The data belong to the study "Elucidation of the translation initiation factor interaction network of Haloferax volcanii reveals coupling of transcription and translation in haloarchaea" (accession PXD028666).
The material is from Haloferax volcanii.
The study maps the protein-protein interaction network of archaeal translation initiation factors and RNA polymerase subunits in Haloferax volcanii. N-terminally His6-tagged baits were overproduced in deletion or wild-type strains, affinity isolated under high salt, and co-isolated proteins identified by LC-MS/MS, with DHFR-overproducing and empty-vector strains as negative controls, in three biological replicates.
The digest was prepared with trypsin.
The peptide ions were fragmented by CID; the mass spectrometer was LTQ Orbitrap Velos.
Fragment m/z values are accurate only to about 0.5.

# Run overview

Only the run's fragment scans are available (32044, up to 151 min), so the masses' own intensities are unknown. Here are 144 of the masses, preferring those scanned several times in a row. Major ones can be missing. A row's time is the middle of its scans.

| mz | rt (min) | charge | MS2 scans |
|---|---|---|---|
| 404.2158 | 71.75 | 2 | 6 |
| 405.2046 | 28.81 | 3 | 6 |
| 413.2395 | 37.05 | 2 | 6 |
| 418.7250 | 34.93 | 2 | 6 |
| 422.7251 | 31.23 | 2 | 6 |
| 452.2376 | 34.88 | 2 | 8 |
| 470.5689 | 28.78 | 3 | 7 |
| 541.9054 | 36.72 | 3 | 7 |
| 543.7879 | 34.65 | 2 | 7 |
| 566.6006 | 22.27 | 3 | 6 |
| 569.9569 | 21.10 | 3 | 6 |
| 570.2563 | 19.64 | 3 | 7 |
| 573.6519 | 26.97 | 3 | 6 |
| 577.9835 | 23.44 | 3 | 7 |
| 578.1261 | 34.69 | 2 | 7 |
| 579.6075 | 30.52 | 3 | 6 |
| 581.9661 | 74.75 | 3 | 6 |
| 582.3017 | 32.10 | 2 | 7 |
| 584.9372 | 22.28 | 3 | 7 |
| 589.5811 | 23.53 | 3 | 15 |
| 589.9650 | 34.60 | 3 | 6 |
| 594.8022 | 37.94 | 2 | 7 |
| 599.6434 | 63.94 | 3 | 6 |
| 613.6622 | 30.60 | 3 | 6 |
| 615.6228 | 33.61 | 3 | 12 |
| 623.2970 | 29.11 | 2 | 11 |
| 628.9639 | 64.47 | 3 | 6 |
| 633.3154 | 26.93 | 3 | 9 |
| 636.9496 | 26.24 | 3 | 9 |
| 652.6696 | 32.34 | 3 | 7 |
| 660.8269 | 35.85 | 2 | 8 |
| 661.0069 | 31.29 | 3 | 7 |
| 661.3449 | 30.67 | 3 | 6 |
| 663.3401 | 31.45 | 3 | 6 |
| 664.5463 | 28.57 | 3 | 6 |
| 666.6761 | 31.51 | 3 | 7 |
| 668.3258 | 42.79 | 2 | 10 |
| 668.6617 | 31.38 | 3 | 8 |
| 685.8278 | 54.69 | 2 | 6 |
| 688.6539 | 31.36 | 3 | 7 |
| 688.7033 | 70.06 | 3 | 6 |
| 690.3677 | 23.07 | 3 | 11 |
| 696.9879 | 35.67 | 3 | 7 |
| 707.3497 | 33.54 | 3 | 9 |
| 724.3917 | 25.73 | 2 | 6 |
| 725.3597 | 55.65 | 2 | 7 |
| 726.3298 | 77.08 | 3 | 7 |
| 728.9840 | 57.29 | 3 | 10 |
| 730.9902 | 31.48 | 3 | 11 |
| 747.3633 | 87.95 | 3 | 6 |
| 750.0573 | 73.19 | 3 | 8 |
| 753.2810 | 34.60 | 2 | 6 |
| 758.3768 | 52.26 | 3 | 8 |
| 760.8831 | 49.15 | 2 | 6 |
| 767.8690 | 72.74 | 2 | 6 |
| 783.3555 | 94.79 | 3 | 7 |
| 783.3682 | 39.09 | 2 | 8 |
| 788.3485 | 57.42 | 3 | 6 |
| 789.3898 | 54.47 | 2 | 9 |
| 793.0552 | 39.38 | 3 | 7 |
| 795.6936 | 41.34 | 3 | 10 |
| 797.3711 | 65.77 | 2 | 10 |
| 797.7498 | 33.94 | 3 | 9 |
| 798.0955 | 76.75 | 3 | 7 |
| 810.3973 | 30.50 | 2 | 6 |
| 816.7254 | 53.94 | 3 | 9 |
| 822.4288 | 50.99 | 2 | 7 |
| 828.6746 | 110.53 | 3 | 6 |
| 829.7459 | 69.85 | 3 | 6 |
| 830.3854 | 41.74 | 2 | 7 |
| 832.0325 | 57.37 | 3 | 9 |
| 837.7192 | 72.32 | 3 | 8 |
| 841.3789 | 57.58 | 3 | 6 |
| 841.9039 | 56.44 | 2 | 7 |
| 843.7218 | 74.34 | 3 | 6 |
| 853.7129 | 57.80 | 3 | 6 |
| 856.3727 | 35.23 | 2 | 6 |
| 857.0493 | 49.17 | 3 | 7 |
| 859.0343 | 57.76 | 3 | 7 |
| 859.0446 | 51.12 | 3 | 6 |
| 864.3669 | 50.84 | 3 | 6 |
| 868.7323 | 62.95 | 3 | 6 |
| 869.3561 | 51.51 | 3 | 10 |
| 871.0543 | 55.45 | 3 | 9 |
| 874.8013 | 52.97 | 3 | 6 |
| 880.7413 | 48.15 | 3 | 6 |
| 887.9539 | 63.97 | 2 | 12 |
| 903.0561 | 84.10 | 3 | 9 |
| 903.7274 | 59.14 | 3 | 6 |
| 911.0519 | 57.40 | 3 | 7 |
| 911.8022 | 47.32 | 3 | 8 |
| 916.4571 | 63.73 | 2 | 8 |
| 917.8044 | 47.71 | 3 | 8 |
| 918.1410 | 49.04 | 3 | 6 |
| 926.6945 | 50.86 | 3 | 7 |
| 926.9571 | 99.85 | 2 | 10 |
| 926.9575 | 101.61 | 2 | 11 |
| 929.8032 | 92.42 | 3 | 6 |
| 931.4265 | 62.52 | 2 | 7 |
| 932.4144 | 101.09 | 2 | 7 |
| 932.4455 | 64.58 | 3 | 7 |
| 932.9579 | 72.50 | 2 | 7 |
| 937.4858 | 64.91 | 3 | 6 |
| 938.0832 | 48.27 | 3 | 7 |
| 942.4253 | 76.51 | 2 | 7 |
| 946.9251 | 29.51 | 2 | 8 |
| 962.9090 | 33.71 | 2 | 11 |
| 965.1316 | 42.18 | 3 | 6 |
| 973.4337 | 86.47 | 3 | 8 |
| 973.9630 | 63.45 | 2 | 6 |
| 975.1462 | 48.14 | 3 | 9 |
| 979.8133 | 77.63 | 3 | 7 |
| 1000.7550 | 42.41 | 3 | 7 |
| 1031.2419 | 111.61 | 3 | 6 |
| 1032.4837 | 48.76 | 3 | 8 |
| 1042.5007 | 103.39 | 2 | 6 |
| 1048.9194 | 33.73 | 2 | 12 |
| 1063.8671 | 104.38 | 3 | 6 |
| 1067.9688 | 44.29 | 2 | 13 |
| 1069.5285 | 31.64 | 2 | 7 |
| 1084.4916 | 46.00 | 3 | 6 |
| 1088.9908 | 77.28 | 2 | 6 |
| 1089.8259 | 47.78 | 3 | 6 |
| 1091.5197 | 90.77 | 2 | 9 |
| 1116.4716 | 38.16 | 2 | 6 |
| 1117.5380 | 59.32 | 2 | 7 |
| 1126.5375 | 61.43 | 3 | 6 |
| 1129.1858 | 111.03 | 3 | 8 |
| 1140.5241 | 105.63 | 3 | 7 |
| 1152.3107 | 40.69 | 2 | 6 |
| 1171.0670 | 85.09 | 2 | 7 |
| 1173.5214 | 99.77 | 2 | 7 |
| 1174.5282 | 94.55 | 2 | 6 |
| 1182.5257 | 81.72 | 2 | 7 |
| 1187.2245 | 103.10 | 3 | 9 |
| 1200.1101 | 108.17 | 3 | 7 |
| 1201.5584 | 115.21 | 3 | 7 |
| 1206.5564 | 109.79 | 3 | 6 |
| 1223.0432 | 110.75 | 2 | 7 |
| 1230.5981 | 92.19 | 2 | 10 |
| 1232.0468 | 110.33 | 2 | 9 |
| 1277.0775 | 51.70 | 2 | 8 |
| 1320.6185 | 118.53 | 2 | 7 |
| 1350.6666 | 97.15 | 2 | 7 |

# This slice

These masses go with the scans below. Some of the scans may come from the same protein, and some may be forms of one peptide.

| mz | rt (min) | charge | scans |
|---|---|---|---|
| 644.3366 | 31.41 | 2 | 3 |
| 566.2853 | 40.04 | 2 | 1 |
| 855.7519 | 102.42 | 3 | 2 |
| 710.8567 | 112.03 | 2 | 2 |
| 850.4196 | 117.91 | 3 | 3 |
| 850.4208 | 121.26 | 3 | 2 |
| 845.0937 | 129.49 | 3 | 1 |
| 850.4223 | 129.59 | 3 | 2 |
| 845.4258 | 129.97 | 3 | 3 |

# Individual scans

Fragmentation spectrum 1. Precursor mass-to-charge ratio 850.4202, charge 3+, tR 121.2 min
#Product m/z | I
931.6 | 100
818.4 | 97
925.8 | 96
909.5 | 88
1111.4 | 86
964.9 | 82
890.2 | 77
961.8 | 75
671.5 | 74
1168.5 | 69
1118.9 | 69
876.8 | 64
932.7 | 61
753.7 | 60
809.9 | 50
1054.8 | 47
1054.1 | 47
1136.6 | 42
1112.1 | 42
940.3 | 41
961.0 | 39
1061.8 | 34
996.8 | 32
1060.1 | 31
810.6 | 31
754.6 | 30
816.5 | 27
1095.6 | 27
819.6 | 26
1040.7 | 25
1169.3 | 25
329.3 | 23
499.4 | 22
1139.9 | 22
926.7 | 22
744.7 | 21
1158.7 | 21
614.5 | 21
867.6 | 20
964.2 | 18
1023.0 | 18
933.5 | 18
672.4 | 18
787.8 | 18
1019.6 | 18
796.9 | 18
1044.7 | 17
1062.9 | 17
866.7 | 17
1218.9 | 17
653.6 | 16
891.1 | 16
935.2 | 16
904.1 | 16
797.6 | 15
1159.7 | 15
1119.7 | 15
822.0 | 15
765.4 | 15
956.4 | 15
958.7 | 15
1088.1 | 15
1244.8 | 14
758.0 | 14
Likeliest peptide: ITVEDAAAADRMFNILM[+15.9949]GDAVGPR, 99%
Source protein: DNA gyrase subunit B (gyrB, D4GZ01)
Assignments:
y3: 329.3
y5: 499.4
y6: 614.5
y7: 671.5
y8: 818.4
y9: 931.6
y10: 1044.7
y11: 1158.7
y12++: 653.6
y14++: 796.9
y16++: 890.2
y17++: 925.8
y18++: 961.0
y19++: 996.8
y20++: 1054.1
y21++: 1118.9
y22++: 1168.5
y23++: 1218.9
b12: 1244.8
b14++: 753.7
b15++: 809.9
b16++: 866.7
b17++: 940.3
b20++: 1061.8
b21++: 1111.4
b22++: 1139.9
b11-H2O: 1095.6
y7 isotope: 672.4
y8 isotope: 819.6
y9 isotope: 932.7
y11 isotope: 1159.7

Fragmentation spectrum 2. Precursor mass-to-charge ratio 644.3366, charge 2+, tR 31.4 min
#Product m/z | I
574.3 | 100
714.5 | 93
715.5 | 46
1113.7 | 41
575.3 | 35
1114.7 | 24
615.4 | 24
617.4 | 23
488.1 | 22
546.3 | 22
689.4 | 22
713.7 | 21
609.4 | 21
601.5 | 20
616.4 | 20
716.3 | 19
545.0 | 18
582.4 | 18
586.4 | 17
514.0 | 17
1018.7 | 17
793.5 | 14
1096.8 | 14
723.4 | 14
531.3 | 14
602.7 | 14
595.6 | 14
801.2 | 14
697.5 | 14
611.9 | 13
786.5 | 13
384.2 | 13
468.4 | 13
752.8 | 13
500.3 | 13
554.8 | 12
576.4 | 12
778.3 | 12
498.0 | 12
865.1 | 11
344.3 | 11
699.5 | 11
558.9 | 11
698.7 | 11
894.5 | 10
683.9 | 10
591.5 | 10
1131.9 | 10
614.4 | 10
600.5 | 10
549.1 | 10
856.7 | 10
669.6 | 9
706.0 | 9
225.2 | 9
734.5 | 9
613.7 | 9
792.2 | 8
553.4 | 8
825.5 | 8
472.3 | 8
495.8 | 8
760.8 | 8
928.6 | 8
Likeliest peptide: RITVEDAAAADR, 98%
Source protein: DNA gyrase subunit B (gyrB, D4GZ01)
Assignments:
y6: 574.3
y7: 689.4
y10: 1018.7
b6: 714.5
b8: 856.7
b11: 1113.7
b5-NH3: 582.4
b6-NH3: 697.5
y6 isotope: 575.3
b6 isotope: 715.5
b11 isotope: 1114.7

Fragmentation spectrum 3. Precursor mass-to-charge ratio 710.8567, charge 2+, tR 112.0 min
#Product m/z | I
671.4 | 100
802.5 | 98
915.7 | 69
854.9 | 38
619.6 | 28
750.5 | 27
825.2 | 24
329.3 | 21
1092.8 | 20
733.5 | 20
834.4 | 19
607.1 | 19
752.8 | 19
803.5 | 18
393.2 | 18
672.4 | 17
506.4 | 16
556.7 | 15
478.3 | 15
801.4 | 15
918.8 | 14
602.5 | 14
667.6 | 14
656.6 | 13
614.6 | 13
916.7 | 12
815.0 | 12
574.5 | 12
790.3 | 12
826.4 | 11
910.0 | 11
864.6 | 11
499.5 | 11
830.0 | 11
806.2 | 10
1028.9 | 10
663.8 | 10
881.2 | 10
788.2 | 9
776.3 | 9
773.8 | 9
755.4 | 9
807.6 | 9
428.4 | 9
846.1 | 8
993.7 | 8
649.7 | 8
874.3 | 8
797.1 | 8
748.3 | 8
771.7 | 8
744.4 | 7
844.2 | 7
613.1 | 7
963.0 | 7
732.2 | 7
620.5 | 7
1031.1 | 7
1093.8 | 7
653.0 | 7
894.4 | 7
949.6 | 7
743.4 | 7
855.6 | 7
Against scan 1, the neutral mass is about 1128.54 Da lighter. The peaks in common include scan 1's y3, y5, y6 and y7.
Likeliest peptide: MFNILMGDAVGPR, 99%
Source protein: DNA gyrase subunit B (gyrB, D4GZ01)
Assignments:
y3: 329.3
y4: 428.4
y5: 499.5
y6: 614.6
y7: 671.4
y8: 802.5
y9: 915.7
y10: 1028.9
b3: 393.2
b4: 506.4
b5: 619.6
b6: 750.5
b7: 807.6
b9: 993.7
b10: 1092.8
b5-NH3: 602.5
b6-NH3: 733.5
a4: 478.3
b5 isotope: 620.5
y7 isotope: 672.4
y8 isotope: 803.5
y9 isotope: 916.7
b10 isotope: 1093.8

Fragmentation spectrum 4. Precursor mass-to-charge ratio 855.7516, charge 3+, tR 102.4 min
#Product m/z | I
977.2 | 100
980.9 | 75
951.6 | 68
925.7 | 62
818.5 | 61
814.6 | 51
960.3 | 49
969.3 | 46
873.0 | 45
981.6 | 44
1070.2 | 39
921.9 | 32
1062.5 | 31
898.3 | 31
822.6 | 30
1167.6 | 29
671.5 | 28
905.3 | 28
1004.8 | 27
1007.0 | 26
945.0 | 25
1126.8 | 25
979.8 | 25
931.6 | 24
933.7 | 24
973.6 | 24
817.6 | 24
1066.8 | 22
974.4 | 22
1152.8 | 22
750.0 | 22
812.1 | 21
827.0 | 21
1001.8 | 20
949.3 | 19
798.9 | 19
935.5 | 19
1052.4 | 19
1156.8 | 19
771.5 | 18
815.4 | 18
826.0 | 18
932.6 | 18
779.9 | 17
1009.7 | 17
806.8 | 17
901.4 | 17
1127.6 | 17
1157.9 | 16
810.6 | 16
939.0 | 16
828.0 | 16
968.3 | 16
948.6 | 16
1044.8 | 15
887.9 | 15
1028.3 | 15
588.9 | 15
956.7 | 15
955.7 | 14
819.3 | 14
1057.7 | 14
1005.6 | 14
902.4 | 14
Relative to scan 1, the neutral mass is about 15.99 Da heavier. The peaks in common include scan 1's y7, y8, y9 and y10. Shifted by that mass, divided by the ion's charge: that scan's y16++ to 898.3, y17++ to 933.7, y18++ to 969.3, y19++ to 1004.8, y20++ to 1062.5.
Likeliest peptide: ITVEDAAAADRM[+15.9949]FNILM[+15.9949]GDAVGPR, 90%
Source protein: DNA gyrase subunit B (gyrB, D4GZ01)
Assignments:
y7: 671.5
y8: 818.5
y9: 931.6
y10: 1044.8
y16++: 898.3
y17++: 933.7
y18++: 969.3
y19++: 1004.8
y20++: 1062.5
y21++: 1126.8
b8: 771.5
y8 isotope: 819.3
y9 isotope: 932.6

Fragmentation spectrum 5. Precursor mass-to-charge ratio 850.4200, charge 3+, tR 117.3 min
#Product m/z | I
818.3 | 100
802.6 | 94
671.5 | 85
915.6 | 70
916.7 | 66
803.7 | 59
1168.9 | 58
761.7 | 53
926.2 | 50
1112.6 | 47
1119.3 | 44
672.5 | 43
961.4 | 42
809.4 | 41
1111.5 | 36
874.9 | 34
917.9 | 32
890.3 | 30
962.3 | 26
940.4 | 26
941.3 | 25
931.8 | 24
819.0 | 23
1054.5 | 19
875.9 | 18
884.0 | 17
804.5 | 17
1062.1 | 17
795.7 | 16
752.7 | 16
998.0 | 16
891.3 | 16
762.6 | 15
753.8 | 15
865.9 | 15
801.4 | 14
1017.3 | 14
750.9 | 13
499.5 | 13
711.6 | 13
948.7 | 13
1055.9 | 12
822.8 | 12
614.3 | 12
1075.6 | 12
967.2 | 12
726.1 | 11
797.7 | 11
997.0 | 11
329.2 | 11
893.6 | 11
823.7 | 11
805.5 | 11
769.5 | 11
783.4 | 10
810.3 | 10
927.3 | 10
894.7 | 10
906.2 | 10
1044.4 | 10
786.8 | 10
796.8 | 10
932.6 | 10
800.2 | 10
The same precursor as scan 1, but 4 min earlier. A modification may sit on another residue here, which would move the fragments between the two sites. Recurring here: that scan's b17++, y3, y5, y6, y7, y16++, y18++ and y20++.
Likeliest peptide: ITVEDAAAADRM[+15.9949]FNILMGDAVGPR, 70%; or ITVEDAAAADRMFNILM[+15.9949]GDAVGPR, 15%
Source protein: DNA gyrase subunit B (gyrB, D4GZ01)
Assignments for the first candidate:
y3: 329.2
y5: 499.5
y6: 614.3
y7: 671.5
y8: 802.6
y9: 915.6
y16++: 890.3
y18++: 961.4
y20++: 1054.5
b14++: 761.7
b15++: 818.3
b17++: 940.4
b19-H2O++: 1017.3
y7 isotope: 672.5
y8 isotope: 803.7

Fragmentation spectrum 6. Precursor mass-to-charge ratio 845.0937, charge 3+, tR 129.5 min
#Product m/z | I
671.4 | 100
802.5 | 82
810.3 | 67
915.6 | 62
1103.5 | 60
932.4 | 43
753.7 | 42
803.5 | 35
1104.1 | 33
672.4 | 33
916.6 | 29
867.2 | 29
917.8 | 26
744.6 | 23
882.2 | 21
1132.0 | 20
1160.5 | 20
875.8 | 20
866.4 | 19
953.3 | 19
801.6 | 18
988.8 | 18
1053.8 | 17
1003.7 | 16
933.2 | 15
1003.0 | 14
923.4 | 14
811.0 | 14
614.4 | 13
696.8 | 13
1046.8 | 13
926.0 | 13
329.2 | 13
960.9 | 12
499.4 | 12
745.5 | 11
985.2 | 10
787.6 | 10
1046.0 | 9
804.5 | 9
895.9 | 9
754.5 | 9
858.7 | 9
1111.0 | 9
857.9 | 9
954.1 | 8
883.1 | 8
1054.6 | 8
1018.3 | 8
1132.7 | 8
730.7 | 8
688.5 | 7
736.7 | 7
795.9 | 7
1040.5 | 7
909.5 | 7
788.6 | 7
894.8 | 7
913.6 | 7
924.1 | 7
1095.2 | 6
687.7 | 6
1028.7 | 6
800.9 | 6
Compared with scan 1, this peptide measures about 15.98 Da lighter. The peaks in common include that scan's b14++, b15++, b16++, y3, y5, y6 and y7. Moved by the same mass, divided by the ion's charge: that scan's b17++ to 932.4, b20++ to 1053.8, b21++ to 1103.5, b22++ to 1132.0, y8 to 802.5.
Likeliest peptide: ITVEDAAAADRMFNILMGDAVGPR, 90%
Source protein: DNA gyrase subunit B (gyrB, D4GZ01)
Assignments:
y3: 329.2
y5: 499.4
y6: 614.4
y7: 671.4
y8: 802.5
y9: 915.6
y10: 1028.7
y16++: 882.2
y17++: 917.8
y18++: 953.3
y19++: 988.8
y20++: 1046.0
y21++: 1111.0
y22++: 1160.5
b14++: 753.7
b15++: 810.3
b16++: 866.4
b17++: 932.4
b18++: 960.9
b19++: 1018.3
b20++: 1053.8
b21++: 1103.5
b22++: 1132.0
b14-H2O++: 744.6
b15-H2O++: 800.9
y7 isotope: 672.4
y8 isotope: 803.5
y9 isotope: 916.6

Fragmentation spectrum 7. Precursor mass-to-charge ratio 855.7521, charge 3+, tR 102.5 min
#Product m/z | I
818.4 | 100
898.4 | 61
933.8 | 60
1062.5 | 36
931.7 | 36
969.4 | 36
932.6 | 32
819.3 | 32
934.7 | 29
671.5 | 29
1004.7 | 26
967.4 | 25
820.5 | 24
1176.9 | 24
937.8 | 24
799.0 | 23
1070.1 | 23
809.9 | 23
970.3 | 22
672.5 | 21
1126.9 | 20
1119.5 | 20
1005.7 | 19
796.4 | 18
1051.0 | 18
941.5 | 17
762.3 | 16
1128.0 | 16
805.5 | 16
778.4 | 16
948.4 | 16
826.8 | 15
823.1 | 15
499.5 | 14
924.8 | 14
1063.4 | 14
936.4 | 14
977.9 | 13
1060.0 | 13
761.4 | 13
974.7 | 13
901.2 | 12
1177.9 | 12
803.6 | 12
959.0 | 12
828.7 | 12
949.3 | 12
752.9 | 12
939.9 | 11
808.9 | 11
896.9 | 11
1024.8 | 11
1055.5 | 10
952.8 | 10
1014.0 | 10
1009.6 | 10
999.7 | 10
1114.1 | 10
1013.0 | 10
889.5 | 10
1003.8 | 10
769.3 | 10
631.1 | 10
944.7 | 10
Same precursor as scan 4 and at about the same time. Recurring here: that scan's y8, y9, y16++, y17++, y18++, y19++, y20++ and y21++.
Likeliest peptide: ITVEDAAAADRM[+15.9949]FNILM[+15.9949]GDAVGPR, 99%
Source protein: DNA gyrase subunit B (gyrB, D4GZ01)
Assignments:
y5: 499.5
y7: 671.5
y8: 818.4
y9: 931.7
y16++: 898.4
y17++: 933.8
y18++: 969.4
y19++: 1004.7
y20++: 1062.5
y21++: 1126.9
b12++: 631.1
b17++: 948.4
b21++: 1119.5
y8 isotope: 819.3

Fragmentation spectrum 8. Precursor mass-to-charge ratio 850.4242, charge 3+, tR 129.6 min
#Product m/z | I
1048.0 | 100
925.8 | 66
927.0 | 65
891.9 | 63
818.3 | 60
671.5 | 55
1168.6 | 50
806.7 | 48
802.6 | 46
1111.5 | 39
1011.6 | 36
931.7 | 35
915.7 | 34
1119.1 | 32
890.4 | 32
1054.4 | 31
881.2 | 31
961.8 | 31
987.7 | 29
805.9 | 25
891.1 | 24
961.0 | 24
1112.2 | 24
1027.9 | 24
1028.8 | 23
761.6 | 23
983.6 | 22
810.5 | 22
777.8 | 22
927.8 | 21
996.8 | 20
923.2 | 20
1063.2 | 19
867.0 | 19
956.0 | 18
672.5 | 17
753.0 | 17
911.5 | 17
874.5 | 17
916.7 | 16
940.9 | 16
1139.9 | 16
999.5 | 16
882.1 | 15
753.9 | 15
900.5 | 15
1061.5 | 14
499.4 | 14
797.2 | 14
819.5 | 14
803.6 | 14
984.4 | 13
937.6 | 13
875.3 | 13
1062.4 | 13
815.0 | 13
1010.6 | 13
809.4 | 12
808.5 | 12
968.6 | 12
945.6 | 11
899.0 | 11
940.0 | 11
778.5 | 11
Same precursor as scan 1, but 8 min later. A modification may sit on another residue here, which would move the fragments between the two sites. Shared peaks include scan 1's y5, y7, y14++, y16++, y17++, y19++, y20++ and y22++.
Likeliest peptide: ITVEDAAAADRM[+15.9949]FNILMGDAVGPR, 95%
Source protein: DNA gyrase subunit B (gyrB, D4GZ01)
Assignments:
y5: 499.4
y7: 671.5
y8: 802.6
y9: 915.7
y14++: 797.2
y16++: 890.4
y17++: 925.8
y19++: 996.8
y20++: 1054.4
y22++: 1168.6
b14++: 761.6
b15++: 818.3
b17++: 940.0
b18++: 968.6
b21++: 1111.5
b22++: 1139.9
y7 isotope: 672.5
y8 isotope: 803.6
y9 isotope: 916.7

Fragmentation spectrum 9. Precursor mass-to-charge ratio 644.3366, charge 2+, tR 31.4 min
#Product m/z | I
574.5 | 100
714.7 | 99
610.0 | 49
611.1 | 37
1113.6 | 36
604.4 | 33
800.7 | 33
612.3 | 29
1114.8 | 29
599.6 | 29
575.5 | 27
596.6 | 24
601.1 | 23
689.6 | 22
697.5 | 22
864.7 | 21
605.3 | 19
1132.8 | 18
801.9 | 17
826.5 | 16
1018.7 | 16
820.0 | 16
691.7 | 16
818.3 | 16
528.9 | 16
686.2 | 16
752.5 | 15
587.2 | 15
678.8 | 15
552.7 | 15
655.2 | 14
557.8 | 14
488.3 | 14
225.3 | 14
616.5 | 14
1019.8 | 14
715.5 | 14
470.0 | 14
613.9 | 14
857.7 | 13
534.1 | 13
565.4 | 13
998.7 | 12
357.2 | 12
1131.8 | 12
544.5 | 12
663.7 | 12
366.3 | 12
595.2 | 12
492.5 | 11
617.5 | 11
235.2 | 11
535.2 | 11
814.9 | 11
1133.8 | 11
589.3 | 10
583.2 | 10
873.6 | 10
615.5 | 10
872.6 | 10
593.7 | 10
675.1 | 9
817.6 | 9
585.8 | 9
The same precursor as scan 2 and at about the same time. Shared peaks include scan 2's b6, b11, y6, y7 and y10.
Likeliest peptide: RITVEDAAAADR, 99%
Source protein: DNA gyrase subunit B (gyrB, D4GZ01)
Assignments:
y6: 574.5
y7: 689.6
y10: 1018.7
y11: 1131.8
b5: 599.6
b6: 714.7
b10: 998.7
b11: 1113.6
b6-NH3: 697.5
y6 isotope: 575.5
b6 isotope: 715.5
b11 isotope: 1114.8

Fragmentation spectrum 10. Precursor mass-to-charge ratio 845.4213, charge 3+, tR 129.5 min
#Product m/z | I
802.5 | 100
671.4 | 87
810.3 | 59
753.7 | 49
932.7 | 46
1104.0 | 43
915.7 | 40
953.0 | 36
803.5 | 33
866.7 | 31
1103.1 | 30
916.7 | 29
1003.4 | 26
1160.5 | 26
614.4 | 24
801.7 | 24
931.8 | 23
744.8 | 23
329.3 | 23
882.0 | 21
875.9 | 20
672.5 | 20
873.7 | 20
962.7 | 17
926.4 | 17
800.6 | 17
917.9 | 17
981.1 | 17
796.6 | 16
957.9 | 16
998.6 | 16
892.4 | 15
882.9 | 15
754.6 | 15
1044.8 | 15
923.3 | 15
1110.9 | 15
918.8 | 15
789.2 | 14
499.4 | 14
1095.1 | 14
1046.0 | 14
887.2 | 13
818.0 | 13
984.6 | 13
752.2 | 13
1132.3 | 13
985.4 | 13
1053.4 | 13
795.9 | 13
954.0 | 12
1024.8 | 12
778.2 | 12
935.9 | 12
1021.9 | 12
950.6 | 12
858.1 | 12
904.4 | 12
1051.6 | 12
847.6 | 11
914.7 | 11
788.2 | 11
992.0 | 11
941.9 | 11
Likeliest peptide: ITVEDAAAADRMFNILMGDAVGPR at M+1, 98%
Source protein: DNA gyrase subunit B (gyrB, D4GZ01)
Assignments:
y3: 329.3
y5: 499.4
y6: 614.4
y7: 671.4
y8: 802.5
y9: 915.7
y14++: 789.2
y16++: 882.0
y18++: 953.0
y21++: 1110.9
y22++: 1160.5
b14++: 753.7
b15++: 810.3
b16++: 866.7
b21++: 1103.1
y7 isotope: 672.5
y8 isotope: 803.5
y9 isotope: 916.7

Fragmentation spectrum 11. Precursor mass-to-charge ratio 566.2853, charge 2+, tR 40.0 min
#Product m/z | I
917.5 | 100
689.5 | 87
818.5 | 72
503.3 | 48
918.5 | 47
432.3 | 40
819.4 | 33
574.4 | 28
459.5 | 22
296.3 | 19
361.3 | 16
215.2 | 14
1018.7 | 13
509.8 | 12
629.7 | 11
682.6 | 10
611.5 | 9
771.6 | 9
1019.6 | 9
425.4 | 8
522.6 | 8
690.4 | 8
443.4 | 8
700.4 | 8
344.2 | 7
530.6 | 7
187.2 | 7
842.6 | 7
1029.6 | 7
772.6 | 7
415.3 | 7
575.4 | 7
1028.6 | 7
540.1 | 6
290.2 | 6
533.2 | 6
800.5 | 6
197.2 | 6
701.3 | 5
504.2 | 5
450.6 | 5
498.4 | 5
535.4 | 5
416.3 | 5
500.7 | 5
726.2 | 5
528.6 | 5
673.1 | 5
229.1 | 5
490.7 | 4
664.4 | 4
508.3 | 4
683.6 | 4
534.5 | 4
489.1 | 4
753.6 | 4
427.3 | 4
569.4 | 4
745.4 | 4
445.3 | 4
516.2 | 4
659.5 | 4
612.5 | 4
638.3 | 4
Compared with scan 2, this peptide measures about 156.10 Da lighter. Recurring here: that scan's y6, y7 and y10. Moved by the same mass: that scan's b8 to 700.4 (b7 here).
Likeliest peptide: ITVEDAAAADR, 99%
Source protein: DNA gyrase subunit B (gyrB, D4GZ01)
Assignments:
y2: 290.2
y3: 361.3
y4: 432.3
y5: 503.3
y6: 574.4
y7: 689.5
y8: 818.5
y9: 917.5
y9++: 459.5
y10: 1018.7
y10++: 509.8
b2: 215.2
b4: 443.4
b7: 700.4
b8: 771.6
b9: 842.6
y3-NH3: 344.2
y8-H2O: 800.5
b2-H2O: 197.2
b3-H2O: 296.3
b4-H2O: 425.4
b6-H2O: 611.5
b7-H2O: 682.6
a2: 187.2
y5 isotope: 504.2
y6 isotope: 575.4
b6-H2O isotope: 612.5
b7-H2O isotope: 683.6
y7 isotope: 690.4
y8 isotope: 819.4
y9 isotope: 918.5
y10 isotope: 1019.6

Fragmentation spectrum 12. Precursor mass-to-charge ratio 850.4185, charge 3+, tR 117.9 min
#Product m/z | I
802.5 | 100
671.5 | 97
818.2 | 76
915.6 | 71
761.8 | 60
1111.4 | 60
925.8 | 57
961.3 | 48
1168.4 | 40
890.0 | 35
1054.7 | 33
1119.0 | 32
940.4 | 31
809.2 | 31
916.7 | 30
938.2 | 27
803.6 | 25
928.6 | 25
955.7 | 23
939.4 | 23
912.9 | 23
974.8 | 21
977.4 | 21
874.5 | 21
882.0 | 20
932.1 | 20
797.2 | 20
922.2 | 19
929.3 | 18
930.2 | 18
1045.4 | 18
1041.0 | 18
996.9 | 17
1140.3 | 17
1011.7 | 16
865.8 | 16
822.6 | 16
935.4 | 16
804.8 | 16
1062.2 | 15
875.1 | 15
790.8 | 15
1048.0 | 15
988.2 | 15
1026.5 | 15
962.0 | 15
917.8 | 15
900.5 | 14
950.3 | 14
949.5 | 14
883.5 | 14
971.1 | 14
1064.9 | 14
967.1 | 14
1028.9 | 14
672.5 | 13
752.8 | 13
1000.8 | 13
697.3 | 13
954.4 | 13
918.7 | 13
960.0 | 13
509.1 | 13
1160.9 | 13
Same precursor as scan 1, but 3 min earlier. A modification may sit on another residue here, which would move the fragments between the two sites. Shared peaks include that scan's y7, y14++, y16++, y17++, y18++, y19++, y21++ and y22++.
Likeliest peptide: ITVEDAAAADRM[+15.9949]FNILMGDAVGPR, 99%
Source protein: DNA gyrase subunit B (gyrB, D4GZ01)
Assignments:
y7: 671.5
y8: 802.5
y9: 915.6
y14++: 797.2
y16++: 890.0
y17++: 925.8
y18++: 961.3
y19++: 996.9
y21++: 1119.0
y22++: 1168.4
b14++: 761.8
b15++: 818.2
b16++: 874.5
b17++: 940.4
b21++: 1111.4
b15-H2O++: 809.2
y7 isotope: 672.5
y8 isotope: 803.6
y9 isotope: 916.7

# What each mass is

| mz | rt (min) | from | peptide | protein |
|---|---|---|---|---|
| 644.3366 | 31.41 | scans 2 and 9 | RITVEDAAAADR | gyrB |
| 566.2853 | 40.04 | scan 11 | ITVEDAAAADR | gyrB |
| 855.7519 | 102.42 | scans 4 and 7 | ITVEDAAAADRM[+15.9949]FNILM[+15.9949]GDAVGPR | gyrB |
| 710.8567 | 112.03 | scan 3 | MFNILMGDAVGPR | gyrB |
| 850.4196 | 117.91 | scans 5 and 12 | ITVEDAAAADRM[+15.9949]FNILMGDAVGPR | gyrB |
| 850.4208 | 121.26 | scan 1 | ITVEDAAAADRMFNILM[+15.9949]GDAVGPR | gyrB |
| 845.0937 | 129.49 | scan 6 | ITVEDAAAADRMFNILMGDAVGPR | gyrB |
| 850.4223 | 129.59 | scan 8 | ITVEDAAAADRM[+15.9949]FNILMGDAVGPR | gyrB |
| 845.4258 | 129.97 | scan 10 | ITVEDAAAADRMFNILMGDAVGPR at M+1 | gyrB |

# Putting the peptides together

- Scans 1, 2, 3, 4, 5, 6, 7, 8, 9, 10, 11 and 12: 4 peptides of DNA gyrase subunit B (gyrB, D4GZ01). These scans cover residues 599-623 of its 639 residues.